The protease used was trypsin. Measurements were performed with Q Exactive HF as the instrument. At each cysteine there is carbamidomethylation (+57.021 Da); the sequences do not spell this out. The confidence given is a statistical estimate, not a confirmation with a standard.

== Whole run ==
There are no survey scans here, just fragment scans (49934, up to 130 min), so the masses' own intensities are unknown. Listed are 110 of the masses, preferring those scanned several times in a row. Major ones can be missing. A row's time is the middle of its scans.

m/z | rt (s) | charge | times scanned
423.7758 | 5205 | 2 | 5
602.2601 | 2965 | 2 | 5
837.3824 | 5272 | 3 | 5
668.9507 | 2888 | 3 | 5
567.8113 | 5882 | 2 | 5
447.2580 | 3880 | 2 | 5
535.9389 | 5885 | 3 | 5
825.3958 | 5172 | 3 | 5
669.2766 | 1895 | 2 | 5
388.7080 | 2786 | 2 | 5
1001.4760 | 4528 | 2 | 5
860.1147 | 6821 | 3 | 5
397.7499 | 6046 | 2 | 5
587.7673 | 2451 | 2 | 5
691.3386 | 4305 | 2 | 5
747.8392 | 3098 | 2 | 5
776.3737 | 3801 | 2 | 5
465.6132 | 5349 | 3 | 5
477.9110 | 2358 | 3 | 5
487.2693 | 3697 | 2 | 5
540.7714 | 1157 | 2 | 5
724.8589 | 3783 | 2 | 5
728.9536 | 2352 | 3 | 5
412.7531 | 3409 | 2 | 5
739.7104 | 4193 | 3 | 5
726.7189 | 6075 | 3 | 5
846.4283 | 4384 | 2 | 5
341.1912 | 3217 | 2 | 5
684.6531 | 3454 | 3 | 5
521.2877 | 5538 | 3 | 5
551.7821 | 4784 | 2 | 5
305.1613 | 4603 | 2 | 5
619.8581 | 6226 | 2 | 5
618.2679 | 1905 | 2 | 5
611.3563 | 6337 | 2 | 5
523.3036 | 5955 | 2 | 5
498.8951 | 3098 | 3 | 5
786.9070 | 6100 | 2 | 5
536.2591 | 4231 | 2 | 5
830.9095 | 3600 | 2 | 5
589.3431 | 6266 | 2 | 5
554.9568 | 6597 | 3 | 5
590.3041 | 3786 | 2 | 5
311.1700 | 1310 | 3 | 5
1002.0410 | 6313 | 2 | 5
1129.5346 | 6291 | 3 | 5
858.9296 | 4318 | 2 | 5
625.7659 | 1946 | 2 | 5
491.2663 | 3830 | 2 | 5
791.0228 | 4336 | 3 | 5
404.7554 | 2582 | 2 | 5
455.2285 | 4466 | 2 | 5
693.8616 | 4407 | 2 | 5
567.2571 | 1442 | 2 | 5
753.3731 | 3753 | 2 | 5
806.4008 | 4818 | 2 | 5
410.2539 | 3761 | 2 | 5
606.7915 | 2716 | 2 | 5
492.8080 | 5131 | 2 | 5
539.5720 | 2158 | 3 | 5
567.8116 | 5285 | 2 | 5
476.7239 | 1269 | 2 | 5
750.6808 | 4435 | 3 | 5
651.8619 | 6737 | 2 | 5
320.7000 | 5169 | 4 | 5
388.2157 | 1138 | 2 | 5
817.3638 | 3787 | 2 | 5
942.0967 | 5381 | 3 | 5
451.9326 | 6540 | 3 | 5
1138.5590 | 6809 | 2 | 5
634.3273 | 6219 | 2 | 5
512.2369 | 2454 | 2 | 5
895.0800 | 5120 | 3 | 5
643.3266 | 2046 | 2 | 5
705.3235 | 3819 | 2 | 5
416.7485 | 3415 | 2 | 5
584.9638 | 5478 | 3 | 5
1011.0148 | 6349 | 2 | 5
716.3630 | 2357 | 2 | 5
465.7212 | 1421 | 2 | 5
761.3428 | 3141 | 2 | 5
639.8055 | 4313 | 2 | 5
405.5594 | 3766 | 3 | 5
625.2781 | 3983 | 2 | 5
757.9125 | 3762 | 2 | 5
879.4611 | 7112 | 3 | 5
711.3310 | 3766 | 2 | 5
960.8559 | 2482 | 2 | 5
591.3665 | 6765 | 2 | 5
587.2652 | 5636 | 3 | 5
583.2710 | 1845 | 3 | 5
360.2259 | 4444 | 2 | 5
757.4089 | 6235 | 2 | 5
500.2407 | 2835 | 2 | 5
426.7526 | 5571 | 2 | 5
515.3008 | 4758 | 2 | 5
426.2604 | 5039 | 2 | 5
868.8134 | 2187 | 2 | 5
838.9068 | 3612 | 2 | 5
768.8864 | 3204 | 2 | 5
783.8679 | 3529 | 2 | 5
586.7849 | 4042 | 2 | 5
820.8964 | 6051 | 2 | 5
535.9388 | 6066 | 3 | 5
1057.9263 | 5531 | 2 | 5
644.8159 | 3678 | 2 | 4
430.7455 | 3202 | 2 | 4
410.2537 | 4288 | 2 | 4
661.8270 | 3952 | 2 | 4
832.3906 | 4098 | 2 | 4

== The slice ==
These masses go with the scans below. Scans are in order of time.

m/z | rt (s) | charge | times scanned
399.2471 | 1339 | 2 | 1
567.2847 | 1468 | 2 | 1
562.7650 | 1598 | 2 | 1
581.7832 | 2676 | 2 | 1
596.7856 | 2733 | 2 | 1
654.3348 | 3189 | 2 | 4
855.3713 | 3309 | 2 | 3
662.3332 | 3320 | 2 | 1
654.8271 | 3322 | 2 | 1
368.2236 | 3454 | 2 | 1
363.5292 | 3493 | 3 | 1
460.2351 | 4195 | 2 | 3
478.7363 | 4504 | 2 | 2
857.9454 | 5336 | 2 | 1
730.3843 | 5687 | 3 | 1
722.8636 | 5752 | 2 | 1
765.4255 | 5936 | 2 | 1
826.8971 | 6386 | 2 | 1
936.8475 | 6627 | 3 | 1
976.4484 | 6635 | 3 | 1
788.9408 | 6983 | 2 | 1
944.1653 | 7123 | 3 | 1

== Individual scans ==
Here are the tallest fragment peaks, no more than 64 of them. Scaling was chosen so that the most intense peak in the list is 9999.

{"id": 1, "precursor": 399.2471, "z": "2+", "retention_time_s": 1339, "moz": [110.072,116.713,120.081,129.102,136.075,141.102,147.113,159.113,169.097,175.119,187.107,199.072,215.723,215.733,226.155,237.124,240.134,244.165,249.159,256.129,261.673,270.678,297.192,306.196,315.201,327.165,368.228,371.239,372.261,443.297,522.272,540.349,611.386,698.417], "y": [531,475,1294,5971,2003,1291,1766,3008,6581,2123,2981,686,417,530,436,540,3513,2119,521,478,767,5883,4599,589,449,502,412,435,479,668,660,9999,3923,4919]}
Peak annotations: 147.113 y1 +K, 244.165 y2 +P, 372.261 y3 +K, 443.297 y4 +A, 540.349 y5 +P, 270.678 y5++, 611.386 y6 +A, 306.196 y6++, 698.417 y7 +S, 187.107 b2 +VS, 129.102 y1-H2O, 226.155 y2-H2O, 169.097 b2-H2O, 240.134 b3-H2O, 159.113 a2, 256.129 int SAP, 297.192 int PAK, 327.165 int SAPA, 368.228 int APAK
Shortlist: {"VSAPAKPK": "99%"}

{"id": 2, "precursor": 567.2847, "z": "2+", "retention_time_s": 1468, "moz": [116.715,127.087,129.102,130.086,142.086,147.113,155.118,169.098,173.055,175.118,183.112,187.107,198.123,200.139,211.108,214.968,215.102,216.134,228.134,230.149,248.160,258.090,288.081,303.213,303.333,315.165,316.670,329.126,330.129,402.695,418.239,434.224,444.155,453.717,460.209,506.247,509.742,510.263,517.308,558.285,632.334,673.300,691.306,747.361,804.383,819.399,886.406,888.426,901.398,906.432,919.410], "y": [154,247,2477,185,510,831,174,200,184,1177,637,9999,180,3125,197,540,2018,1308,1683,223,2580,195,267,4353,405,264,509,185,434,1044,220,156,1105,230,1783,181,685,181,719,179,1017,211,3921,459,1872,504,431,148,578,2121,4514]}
Peak annotations: 147.113 y1 +K, 248.160 y2 +T, 434.224 y4 +AD, 691.306 y6 +PC, 819.399 y7 +K, 906.432 y8 +S, 453.717 y8++, 510.263 y9++ +L, 228.134 b2 +NL, 315.165 b3 +S, 886.406 b8, 129.102 y1-H2O, 130.086 y1-NH3, 230.149 y2-H2O, 673.300 y6-H2O, 888.426 y8-H2O, 211.108 b2-NH3, 200.139 a2, 329.126 int PCA, 444.155 int PCAD
Shortlist: {"NLSKPCADTK": "99%"}

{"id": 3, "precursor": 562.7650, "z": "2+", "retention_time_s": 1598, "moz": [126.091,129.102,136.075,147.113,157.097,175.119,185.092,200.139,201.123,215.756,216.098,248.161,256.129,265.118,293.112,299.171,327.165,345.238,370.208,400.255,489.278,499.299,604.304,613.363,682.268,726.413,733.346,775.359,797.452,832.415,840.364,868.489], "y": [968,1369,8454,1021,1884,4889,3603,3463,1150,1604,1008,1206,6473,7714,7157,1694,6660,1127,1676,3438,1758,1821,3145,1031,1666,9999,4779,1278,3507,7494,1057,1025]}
Peak annotations: no assignments
Shortlist: unassigned

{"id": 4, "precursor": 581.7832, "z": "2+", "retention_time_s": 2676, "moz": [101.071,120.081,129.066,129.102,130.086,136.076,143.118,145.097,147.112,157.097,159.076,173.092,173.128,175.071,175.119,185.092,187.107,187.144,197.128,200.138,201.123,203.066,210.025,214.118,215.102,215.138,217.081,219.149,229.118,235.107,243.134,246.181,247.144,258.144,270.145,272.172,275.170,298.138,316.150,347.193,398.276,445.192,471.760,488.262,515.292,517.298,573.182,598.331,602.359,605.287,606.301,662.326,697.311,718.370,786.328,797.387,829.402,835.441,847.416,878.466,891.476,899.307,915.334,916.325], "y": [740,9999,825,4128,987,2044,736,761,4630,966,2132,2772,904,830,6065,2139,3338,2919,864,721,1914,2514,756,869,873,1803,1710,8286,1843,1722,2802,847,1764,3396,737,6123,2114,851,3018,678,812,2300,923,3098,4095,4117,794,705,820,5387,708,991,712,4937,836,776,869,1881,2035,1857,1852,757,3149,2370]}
Peak annotations: 147.112 y1 +K, 275.170 y2 +Q, 605.287 y6, 718.370 y7 +L, 847.416 y8 +E, 203.066 b2 +SD, 316.150 b3 +L, 445.192 b4 +E, 129.102 y1-H2O, 130.086 y1-NH3, 258.144 y2-NH3, 829.402 y8-H2O, 298.138 b3-H2O, 175.071 a2, 101.071 immonium Q
Shortlist: {"SDLELGGTDQK": "99%"}

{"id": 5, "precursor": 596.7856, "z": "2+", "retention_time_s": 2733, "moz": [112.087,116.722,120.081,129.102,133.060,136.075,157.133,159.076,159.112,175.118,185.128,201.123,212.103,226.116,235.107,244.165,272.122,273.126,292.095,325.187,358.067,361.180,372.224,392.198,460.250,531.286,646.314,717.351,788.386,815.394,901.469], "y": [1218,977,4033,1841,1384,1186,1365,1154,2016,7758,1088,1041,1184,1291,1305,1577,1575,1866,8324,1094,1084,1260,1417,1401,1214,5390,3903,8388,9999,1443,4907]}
Peak annotations: 175.118 y1 +R, 361.180 y3 +AD, 460.250 y4 +V, 531.286 y5 +A, 646.314 y6 +D, 717.351 y7 +A, 788.386 y8 +A, 901.469 y9 +L, 292.095 b3 +SGM[+15.9949], 157.133 int LA-CO, 185.128 int LA, 112.087 immonium R-NH3
Shortlist: {"SGM[+15.9949]LAADAVADR": "99%"}

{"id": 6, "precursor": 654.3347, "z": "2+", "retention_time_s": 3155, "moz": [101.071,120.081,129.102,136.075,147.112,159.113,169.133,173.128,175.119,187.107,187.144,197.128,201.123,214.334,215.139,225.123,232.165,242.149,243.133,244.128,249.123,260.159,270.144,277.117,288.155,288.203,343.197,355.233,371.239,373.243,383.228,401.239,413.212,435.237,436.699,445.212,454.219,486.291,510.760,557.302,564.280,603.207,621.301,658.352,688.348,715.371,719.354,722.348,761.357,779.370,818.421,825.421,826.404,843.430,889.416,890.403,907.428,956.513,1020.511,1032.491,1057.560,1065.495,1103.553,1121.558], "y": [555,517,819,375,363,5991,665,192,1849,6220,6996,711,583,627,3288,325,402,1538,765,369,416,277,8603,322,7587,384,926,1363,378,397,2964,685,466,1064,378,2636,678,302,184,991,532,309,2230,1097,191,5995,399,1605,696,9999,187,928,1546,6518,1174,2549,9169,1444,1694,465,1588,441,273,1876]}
Peak annotations: 175.119 y1 +R, 288.203 y2 +I, 435.237 y3 +M[+15.9949], 564.280 y4 +E, 621.301 y5 +G, 722.348 y6 +T, 779.370 y7 +G, 907.428 y8 +Q, 454.219 y8++, 1020.511 y9 +I, 510.760 y9++, 1121.558 y10 +T, 187.107 b2 +SV, 288.155 b3 +T, 401.239 b4 +I, 371.239 y3-CH4SO, 557.302 y5-CH4SO, 658.352 y6-CH4SO, 715.371 y7-CH4SO, 761.357 y7-H2O, 843.430 y8-CH4SO, 889.416 y8-H2O, 890.403 y8-NH3, 445.212 y8-H2O++, 956.513 y9-CH4SO, 1057.560 y10-CH4SO, 1103.553 y10-H2O, 270.144 b3-H2O, 383.228 b4-H2O, 159.113 a2, 260.159 a3, 373.243 a4, 173.128 int VT-CO, 187.144 int TI-CO, 197.128 int TI-H2O, 201.123 int VT, 215.139 int TI, 242.149 int IQ, 343.197 int TIQ, 101.071 immonium Q
Shortlist: {"SVTIQGTGEM[+15.9949]IR": "99%"}

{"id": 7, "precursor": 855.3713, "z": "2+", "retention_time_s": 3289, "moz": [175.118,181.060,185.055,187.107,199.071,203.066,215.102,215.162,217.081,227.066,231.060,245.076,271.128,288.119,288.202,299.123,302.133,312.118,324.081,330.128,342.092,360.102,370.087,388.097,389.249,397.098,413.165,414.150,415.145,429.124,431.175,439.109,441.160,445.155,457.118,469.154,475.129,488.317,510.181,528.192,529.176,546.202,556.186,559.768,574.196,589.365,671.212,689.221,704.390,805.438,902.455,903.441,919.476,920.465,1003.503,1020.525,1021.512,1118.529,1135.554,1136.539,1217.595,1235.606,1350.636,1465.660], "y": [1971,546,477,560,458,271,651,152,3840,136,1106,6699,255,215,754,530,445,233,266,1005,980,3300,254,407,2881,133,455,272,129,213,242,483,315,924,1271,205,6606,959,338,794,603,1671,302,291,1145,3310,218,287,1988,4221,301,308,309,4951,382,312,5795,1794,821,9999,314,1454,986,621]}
Peak annotations: no assignments
Shortlist: unassigned

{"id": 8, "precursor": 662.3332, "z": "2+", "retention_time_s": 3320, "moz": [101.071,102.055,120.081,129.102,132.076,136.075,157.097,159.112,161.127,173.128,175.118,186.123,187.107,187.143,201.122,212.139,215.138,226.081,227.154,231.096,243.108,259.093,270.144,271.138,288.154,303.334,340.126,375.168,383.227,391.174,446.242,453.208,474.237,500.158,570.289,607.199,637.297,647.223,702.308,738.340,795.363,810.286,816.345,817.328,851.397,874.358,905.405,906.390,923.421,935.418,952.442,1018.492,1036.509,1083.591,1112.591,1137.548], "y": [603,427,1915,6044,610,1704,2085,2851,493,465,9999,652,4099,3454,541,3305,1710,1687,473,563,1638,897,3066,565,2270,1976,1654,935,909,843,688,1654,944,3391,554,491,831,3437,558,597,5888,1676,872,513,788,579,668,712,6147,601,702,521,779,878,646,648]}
Compared with scan 6, the neutral mass is about 16.00 Da heavier. Shared peaks include scan 6's b2, b3 and y1. Moved by the same mass: that scan's y5 to 637.297, y6 to 738.340, y7 to 795.363, y8 to 923.421, y9 to 1036.509.
Peak annotations: 175.118 y1 +R, 637.297 y5, 738.340 y6 +T, 795.363 y7 +G, 923.421 y8 +Q, 1036.509 y9 +I, 1137.548 y10 +T, 187.107 b2 +SV, 288.154 b3 +T, 905.405 y8-H2O, 906.390 y8-NH3, 453.208 y8-H2O++, 1018.492 y9-H2O, 270.144 b3-H2O, 383.227 b4-H2O, 159.112 a2, 173.128 int VT-CO, 187.143 int TI-CO, 201.122 int VT, 215.138 int TI, 101.071 immonium Q, 102.055 immonium E
Shortlist: {"SVTIQGTGEM[+31.9898]IR": "85%"}

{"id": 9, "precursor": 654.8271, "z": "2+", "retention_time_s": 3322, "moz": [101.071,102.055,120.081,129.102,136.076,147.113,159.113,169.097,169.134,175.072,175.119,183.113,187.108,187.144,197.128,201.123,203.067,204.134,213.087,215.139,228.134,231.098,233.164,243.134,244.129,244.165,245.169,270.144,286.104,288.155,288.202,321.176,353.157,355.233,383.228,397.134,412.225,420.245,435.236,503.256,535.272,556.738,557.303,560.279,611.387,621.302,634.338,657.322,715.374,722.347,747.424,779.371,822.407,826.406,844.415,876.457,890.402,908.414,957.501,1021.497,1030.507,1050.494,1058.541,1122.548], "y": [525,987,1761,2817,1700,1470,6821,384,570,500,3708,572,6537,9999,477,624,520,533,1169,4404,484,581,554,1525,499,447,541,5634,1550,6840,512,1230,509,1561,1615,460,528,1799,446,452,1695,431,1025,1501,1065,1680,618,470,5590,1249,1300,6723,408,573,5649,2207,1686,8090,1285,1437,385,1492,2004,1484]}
Compared with scan 6, this peptide measures about 0.98 Da heavier. Recurring here: scan 6's b2, b3, y1, y2, y3, y5, y6 and y7. Moved by the same mass: scan 6's y8 to 908.414, y9 to 1021.497, y10 to 1122.548.
Peak annotations: 175.119 y1 +R, 288.202 y2 +I, 435.236 y3 +M[+15.9949], 621.302 y5 +GE, 722.347 y6 +T, 779.371 y7 +G, 908.414 y8 +Q[+0.9840], 1021.497 y9 +I, 1122.548 y10 +T, 187.108 b2 +SV, 288.155 b3 +T, 557.303 y5-CH4SO, 715.374 y7-CH4SO, 844.415 y8-CH4SO, 890.402 y8-H2O, 957.501 y9-CH4SO, 1058.541 y10-CH4SO, 169.097 b2-H2O, 270.144 b3-H2O, 383.228 b4-H2O, 159.113 a2, 183.113 int VT-H2O, 187.144 int TI-CO, 197.128 int TI-H2O, 201.123 int VT, 215.139 int TI, 243.134 int IQ[+0.9840], 102.055 immonium E
Shortlist: {"SVTIQ[+0.9840]GTGEM[+15.9949]IR": "99%"}

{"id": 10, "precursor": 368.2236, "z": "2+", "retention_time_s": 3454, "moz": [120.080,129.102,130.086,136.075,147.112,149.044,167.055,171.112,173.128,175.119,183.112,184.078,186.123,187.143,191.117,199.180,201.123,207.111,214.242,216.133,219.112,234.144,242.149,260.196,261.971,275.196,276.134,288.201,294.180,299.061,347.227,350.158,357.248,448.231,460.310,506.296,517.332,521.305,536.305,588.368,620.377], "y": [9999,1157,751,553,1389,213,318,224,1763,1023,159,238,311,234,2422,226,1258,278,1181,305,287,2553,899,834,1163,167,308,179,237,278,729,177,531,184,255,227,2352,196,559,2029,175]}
Peak annotations: 147.112 y1 +K, 234.144 y2 +S, 347.227 y3 +I, 460.310 y4 +L, 517.332 y5 +G, 588.368 y6 +A, 219.112 b2 +FA, 276.134 b3 +G, 129.102 y1-H2O, 130.086 y1-NH3, 216.133 y2-H2O, 191.117 a2, 171.112 int GL, 173.128 int IS-CO, 183.112 int IS-H2O, 201.123 int IS, 242.149 int AGL, 120.080 immonium F
Shortlist: {"FAGLISK": "99%"}

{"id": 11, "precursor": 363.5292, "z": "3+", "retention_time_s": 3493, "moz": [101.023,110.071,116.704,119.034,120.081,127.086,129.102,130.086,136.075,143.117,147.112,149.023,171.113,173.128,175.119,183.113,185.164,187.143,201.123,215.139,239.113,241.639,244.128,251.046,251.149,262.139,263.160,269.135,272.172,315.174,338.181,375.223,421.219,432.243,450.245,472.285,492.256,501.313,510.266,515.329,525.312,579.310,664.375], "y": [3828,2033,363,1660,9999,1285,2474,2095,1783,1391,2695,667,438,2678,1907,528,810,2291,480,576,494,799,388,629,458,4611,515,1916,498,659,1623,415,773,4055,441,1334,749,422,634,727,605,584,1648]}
Peak annotations: 147.112 y1 +K, 262.139 y2 +D, 375.223 y3 +L, 432.243 y4 +G, 579.310 y5 +F, 201.123 b2 +SL, 338.181 b3 +H, 510.266 b5 +TA, 129.102 y1-H2O, 130.086 y1-NH3, 244.128 y2-H2O, 183.113 b2-H2O, 421.219 b4-H2O, 492.256 b5-H2O, 173.128 a2, 143.117 int GL-CO, 171.113 int GL, 239.113 int HT, 251.149 int LH, 110.071 immonium H, 120.081 immonium F
Shortlist: {"SLHTAFGLDK": "99%"}

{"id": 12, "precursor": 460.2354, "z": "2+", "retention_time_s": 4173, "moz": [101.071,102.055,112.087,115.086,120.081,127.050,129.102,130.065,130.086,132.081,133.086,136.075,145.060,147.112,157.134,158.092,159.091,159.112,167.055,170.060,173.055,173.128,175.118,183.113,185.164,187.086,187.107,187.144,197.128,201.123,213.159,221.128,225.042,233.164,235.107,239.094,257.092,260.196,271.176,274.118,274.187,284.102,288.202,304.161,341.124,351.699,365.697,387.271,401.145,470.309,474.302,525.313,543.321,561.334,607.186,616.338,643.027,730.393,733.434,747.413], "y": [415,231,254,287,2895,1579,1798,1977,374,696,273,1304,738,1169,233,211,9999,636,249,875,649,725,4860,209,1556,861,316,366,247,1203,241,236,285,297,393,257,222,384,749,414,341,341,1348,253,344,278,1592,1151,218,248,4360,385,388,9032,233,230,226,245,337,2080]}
Peak annotations: 175.118 y1 +R, 288.202 y2 +I, 387.271 y3 +V, 474.302 y4 +S, 561.334 y5 +S, 747.413 y6 +W, 173.055 b2 +GD, 158.092 y1-NH3, 271.176 y2-NH3, 543.321 y5-H2O, 730.393 y6-NH3, 365.697 y6-NH3++, 341.124 b3-H2O, 145.060 a2, 159.112 int SV-CO, 185.164 int VI-CO, 187.107 int SV, 213.159 int VI, 274.118 int WS, 112.087 immonium R-NH3, 159.091 immonium W
Shortlist: {"GDWSSVIR": "99%"}

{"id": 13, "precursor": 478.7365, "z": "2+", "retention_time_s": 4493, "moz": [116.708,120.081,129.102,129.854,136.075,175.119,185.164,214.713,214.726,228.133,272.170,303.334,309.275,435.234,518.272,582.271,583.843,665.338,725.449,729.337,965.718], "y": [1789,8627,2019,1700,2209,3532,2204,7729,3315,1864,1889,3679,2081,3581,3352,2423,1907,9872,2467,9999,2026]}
Peak annotations: 175.119 y1 +R, 272.170 y2 +P, 435.234 y3 +Y, 582.271 y4 +M[+15.9949], 729.337 y5 +F, 228.133 b3 +GGL, 518.272 y4-CH4SO, 665.338 y5-CH4SO, 120.081 immonium F, 136.075 immonium Y
Shortlist: {"GGLFM[+15.9949]YPR": "99%"}

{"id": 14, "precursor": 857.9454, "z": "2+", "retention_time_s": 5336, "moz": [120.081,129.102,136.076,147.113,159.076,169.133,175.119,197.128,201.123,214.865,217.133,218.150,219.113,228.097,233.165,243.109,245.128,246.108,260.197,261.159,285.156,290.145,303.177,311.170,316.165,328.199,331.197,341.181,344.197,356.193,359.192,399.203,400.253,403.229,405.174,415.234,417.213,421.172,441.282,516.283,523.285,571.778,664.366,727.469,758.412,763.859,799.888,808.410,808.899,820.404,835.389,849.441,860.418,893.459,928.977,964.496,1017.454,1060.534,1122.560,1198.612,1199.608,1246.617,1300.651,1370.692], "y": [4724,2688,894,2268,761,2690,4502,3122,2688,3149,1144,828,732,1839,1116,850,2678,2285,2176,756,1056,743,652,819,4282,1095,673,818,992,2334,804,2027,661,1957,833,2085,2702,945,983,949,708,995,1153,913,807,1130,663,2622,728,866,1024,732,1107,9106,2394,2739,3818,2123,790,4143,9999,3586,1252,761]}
Peak annotations: 147.113 y1 +K, 218.150 y2 +A, 403.229 y4 +AN, 758.412 y8, 1198.612 y12, 1370.692 y14 +AT, 197.128 b2 +VP, 344.197 b3 +F, 415.234 b4 +A, 516.283 b5 +T, 129.102 y1-H2O, 201.123 y2-NH3, 169.133 a2, 285.156 int VNA, 316.165 int PFA, 356.193 int VNAA, 417.213 int PFAT, 120.081 immonium F, 1199.608 y12 iso1
Shortlist: {"VPFATPDEVNAAVANAK isolated at M+1": "99%"}

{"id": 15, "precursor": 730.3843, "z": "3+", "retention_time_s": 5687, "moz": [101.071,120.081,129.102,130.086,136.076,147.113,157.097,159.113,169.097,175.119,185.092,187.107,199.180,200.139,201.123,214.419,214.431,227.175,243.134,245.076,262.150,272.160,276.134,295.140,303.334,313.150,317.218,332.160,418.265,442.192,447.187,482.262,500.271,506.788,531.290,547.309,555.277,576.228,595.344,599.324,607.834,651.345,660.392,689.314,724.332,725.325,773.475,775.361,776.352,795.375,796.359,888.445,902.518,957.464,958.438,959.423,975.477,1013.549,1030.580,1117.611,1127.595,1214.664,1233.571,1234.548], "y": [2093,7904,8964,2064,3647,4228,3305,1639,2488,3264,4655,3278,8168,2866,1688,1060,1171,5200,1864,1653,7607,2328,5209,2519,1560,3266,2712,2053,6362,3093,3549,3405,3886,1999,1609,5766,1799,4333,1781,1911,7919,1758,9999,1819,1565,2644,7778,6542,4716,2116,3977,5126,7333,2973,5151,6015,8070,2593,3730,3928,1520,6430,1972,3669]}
Peak annotations: 147.113 y1 +K, 317.218 y3 +GI, 159.113 y3++, 418.265 y4 +T, 547.309 y5 +E, 660.392 y6 +L, 773.475 y7 +L, 902.518 y8 +E, 1030.580 y9 +Q, 1117.611 y10 +S, 1214.664 y11 +P, 607.834 y11++, 651.345 y12++ +S, 200.139 b2 +KA, 531.290 b5 +PAY, 775.361 b7 +DE, 888.445 b8 +L, 975.477 b9 +S, 129.102 y1-H2O, 130.086 y1-NH3, 201.123 y4-NH3++, 1013.549 y9-NH3, 506.788 y9-H2O++, 599.324 y11-NH3++, 957.464 b9-H2O, 157.097 int SP-CO, 169.097 int AP, 185.092 int SP, 199.180 int LL-CO, 227.175 int LL, 243.134 int EL, 245.076 int DE, 272.160 int TGI, 295.140 int PSQ-H2O, 313.150 int PSQ, 332.160 int PAY, 442.192 int PSQE, 447.187 int PAYD, 555.277 int PSQEL, 576.228 int PAYDE, 689.314 int PAYDEL, 101.071 immonium Q, 136.076 immonium Y
Shortlist: {"KAPAYDELSPSQELLETGIK": "99%"}

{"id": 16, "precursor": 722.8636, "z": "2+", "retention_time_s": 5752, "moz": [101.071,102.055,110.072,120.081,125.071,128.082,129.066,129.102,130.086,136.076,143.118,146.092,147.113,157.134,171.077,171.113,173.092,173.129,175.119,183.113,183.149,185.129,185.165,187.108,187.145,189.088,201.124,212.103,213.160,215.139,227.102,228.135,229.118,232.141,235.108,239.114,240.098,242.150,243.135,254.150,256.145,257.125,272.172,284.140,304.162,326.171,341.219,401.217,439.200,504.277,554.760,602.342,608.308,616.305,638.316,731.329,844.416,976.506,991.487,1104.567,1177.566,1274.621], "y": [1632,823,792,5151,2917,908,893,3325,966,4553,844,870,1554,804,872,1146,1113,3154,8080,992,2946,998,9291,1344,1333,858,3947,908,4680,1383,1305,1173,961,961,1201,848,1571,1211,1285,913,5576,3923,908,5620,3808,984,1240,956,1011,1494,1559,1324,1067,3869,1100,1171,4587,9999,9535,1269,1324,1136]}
Peak annotations: 175.119 y1 +R, 304.162 y2 +E, 401.217 y3 +P, 616.305 y5 +NT, 731.329 y6 +D, 844.416 y7 +I, 991.487 y8 +F, 1177.566 y9 +W, 1274.621 y10 +P, 171.113 b2 +VA, 143.118 a2, 102.055 immonium E, 120.081 immonium F
Shortlist: {"VAPWFIDNTPER": "99%"}

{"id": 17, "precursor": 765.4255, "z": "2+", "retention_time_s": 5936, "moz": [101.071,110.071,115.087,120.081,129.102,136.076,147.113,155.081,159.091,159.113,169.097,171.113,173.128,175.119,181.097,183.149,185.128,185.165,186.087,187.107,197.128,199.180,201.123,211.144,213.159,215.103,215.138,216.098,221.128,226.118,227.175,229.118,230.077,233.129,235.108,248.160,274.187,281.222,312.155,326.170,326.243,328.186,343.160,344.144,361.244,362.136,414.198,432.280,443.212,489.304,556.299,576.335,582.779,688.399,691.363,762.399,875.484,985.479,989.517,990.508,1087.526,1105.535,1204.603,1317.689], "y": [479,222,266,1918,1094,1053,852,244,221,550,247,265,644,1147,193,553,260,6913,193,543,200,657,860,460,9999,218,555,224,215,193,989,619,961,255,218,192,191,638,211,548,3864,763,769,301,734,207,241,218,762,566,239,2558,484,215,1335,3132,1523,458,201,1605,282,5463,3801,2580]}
Peak annotations: 147.113 y1 +K, 361.244 y3 +TL, 432.280 y4 +A, 489.304 y5 +G, 576.335 y6 +S, 691.363 y7 +D, 762.399 y8 +A, 875.484 y9 +L, 990.508 y10 +D, 1105.535 y11 +D, 1204.603 y12 +V, 1317.689 y13 +L, 213.159 b2 +VL, 326.243 b3 +L, 129.102 y1-H2O, 1087.526 y11-H2O, 185.165 a2, 185.128 int LA, 187.107 int VD-CO, 197.128 int TL-H2O, 199.180 int LL-CO, 201.123 int DL-CO, 215.103 int VD, 215.138 int TL, 216.098 int SGA, 227.175 int LL, 229.118 int DL, 328.186 int LVD, 344.144 int DDL, 443.212 int LVDD
Shortlist: {"VLLVDDLADSGATLK": "99%"}

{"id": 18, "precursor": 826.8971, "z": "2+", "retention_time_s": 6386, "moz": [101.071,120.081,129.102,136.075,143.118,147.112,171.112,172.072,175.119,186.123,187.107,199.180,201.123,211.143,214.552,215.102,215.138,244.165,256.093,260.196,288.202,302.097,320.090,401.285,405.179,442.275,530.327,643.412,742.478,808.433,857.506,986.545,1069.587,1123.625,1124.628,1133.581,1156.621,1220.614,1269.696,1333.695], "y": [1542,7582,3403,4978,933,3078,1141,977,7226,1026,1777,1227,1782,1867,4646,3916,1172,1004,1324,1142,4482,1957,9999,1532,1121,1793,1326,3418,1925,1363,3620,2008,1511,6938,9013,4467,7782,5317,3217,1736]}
Peak annotations: 175.119 y1 +R, 288.202 y2 +L, 401.285 y3 +I, 530.327 y4 +E, 643.412 y5 +L, 742.478 y6 +V, 857.506 y7 +D, 986.545 y8 +E, 1133.581 y9 +M[+15.9949], 1220.614 y10 +S, 1333.695 y11 +L, 320.090 b3 +GDM[+15.9949], 1069.587 y9-CH4SO, 1156.621 y10-CH4SO, 1269.696 y11-CH4SO, 256.093 b3-CH4SO
Shortlist: {"GDM[+15.9949]LSM[+15.9949]EDVLEILR": "99%"}

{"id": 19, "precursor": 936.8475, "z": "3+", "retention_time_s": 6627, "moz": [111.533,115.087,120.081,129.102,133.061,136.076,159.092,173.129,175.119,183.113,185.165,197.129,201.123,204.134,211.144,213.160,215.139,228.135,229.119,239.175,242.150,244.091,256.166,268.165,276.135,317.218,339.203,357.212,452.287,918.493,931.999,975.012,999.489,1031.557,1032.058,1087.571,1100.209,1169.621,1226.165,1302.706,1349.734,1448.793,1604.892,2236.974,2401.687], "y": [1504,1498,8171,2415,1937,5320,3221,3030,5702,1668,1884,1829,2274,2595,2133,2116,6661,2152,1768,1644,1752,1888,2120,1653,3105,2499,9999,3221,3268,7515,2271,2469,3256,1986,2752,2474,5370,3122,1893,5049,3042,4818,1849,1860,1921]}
Peak annotations: 204.134 y2 +GK, 317.218 y3 +I, 918.493 y8, 1349.734 y12, 1448.793 y13 +V, 1604.892 y15 +GV, 975.012 y18++ +SEQ, 1031.557 y19++ +I, 256.166 b3 +AAL, 357.212 b4 +T, 129.102 y1-H2O, 339.203 b4-H2O, 452.287 b5-H2O, 115.087 a2, 120.081 immonium F, 1032.058 y19++ iso1
Shortlist: {"AALTLFQISEQGVVTTTKPIDFEIGK isolated at M+2": "85%"}

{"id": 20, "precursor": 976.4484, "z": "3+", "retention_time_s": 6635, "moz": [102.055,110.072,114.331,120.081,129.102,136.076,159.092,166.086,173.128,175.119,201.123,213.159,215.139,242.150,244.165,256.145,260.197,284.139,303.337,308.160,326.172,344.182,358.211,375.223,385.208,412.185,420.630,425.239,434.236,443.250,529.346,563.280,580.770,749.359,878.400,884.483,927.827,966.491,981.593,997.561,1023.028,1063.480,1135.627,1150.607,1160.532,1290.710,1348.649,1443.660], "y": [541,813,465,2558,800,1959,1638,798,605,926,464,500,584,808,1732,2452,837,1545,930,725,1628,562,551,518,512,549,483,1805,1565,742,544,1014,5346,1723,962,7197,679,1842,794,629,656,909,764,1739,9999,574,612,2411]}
Peak annotations: 175.119 y1 +R, 434.236 y4 +TAS, 563.280 y5 +E, 749.359 y6 +W, 878.400 y7 +E, 1063.480 y9 +GQ, 1160.532 y10 +P, 580.770 y10++, 1443.660 y12 +PW, 344.182 b3 +ELT, 443.250 b4 +V, 326.172 b3-H2O, 425.239 b4-H2O, 102.055 a1, 215.139 a2, 173.128 int TV-CO, 201.123 int TV, 213.159 int VI, 256.145 int PW-CO, 284.139 int PW, 412.185 int PGQE, 136.076 immonium Y, 159.092 immonium W
Shortlist: {"ELTVIGSWM[+15.9949]NYSSPWPGQEWETASR": "90%"}
Further peaks fit a co-eluting peptide: FPLVGDPTHQLTNAFGVHIPEEGLALR, 3+, precursor 976.85. Ions: 358.211 b3, 529.346 y5, 884.483 y8, 1290.710 y12

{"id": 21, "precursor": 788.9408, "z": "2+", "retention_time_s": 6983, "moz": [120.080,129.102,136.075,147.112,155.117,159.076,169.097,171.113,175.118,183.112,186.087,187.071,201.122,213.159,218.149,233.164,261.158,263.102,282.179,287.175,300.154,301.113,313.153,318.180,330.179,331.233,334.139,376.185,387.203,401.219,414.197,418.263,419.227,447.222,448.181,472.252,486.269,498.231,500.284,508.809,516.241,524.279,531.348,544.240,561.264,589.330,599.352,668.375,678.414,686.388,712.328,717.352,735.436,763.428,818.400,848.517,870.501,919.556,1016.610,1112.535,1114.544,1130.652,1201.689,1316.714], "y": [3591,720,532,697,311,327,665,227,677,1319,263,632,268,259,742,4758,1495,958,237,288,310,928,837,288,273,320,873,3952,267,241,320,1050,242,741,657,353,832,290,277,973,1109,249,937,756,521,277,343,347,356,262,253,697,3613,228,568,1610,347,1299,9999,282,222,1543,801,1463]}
Peak annotations: 147.112 y1 +K, 218.149 y2 +A, 331.233 y3 +L, 418.263 y4 +S, 531.348 y5 +L, 678.414 y6 +F, 735.436 y7 +G, 848.517 y8 +I, 919.556 y9 +A, 1016.610 y10 +P, 508.809 y10++, 1130.652 y11 +N, 1201.689 y12 +A, 1316.714 y13 +D, 261.158 b2 +LF, 376.185 b3 +D, 447.222 b4 +A, 561.264 b5 +N, 129.102 y1-H2O, 201.122 y2-NH3, 544.240 b5-NH3, 712.328 b7-NH3, 233.164 a2, 419.227 a4, 159.076 int DA-CO, 169.097 int PA, 171.113 int IG, 186.087 int AN, 187.071 int DA, 263.102 int FD, 282.179 int PAI, 301.113 int DAN, 318.180 int IGF, 334.139 int FDA, 448.181 int FDAN, 486.269 int PAIGF, 599.352 int PAIGFL, 120.080 immonium F
Shortlist: {"LFDANPAIGFLSLAK": "99%"}

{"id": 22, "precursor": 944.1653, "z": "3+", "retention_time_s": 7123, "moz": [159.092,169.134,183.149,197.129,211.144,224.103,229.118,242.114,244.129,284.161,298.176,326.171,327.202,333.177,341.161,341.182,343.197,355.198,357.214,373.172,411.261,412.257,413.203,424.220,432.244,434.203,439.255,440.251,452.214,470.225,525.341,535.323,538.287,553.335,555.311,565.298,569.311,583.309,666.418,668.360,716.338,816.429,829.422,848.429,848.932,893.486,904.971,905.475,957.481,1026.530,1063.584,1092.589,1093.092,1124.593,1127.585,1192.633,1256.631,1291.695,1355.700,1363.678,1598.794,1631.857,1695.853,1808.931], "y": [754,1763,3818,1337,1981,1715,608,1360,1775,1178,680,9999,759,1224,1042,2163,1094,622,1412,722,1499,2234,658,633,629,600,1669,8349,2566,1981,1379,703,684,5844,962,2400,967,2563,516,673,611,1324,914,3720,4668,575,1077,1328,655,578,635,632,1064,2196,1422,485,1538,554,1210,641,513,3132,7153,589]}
Peak annotations: 333.177 y3 +GEK, 432.244 y4 +V, 716.338 y6 +M[+15.9949]H, 829.422 y7 +L, 957.481 y8 +Q, 1127.585 y10 +GL, 1256.631 y11 +E, 1355.700 y12 +V, 1598.794 y14 +GW, 1695.853 y15 +P, 848.429 y15++, 1808.931 y16 +I, 904.971 y16++, 1026.530 y19++ +SGV, 1124.593 y21++ +PV, 242.114 b3 +GSP, 355.198 b4 +I, 470.225 b5 +D, 583.309 b6 +L, 893.486 y8-CH4SO, 1063.584 y10-CH4SO, 1192.633 y11-CH4SO, 1291.695 y12-CH4SO, 1631.857 y15-CH4SO, 816.429 y15-CH4SO++, 1092.589 y21-CH4SO++, 224.103 b3-H2O, 452.214 b5-H2O, 565.298 b6-H2O, 905.475 b10-H2O, 327.202 a4, 555.311 a6, 244.129 int VSG, 284.161 int PVS, 298.176 int SPI, 326.171 int PID, 341.161 int PGW, 341.182 int PVSG, 343.197 int VSGV, 357.214 int SGVI, 412.257 int GLQL, 413.203 int SPID, 439.255 int PIDL, 440.251 int PVSGV, 553.335 int PVSGVI, 159.092 immonium W, 848.932 y15++ iso1, 1093.092 y21-CH4SO++ iso1
Shortlist: {"GSPIDLPVSGVIPGWVEGLQLM[+15.9949]HVGEK": "99%"}

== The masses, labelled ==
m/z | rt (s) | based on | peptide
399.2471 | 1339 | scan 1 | VSAPAKPK
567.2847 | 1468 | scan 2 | NLSKPCADTK
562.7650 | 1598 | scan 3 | no label
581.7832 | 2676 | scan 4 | SDLELGGTDQK
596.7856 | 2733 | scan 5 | SGM[+15.9949]LAADAVADR
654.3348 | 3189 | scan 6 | SVTIQGTGEM[+15.9949]IR
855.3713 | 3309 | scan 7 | no label
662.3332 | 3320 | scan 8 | SVTIQGTGEM[+31.9898]IR
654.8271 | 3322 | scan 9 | SVTIQ[+0.9840]GTGEM[+15.9949]IR
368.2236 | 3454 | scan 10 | FAGLISK
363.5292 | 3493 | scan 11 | SLHTAFGLDK
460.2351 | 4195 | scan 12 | GDWSSVIR
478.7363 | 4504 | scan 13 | GGLFM[+15.9949]YPR
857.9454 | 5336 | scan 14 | VPFATPDEVNAAVANAK isolated at M+1
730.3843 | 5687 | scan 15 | KAPAYDELSPSQELLETGIK
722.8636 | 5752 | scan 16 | VAPWFIDNTPER
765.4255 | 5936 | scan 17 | VLLVDDLADSGATLK
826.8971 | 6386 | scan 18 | GDM[+15.9949]LSM[+15.9949]EDVLEILR
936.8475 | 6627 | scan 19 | AALTLFQISEQGVVTTTKPIDFEIGK isolated at M+2
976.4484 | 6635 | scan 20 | ELTVIGSWM[+15.9949]NYSSPWPGQEWETASR
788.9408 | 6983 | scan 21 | LFDANPAIGFLSLAK
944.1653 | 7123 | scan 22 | GSPIDLPVSGVIPGWVEGLQLM[+15.9949]HVGEK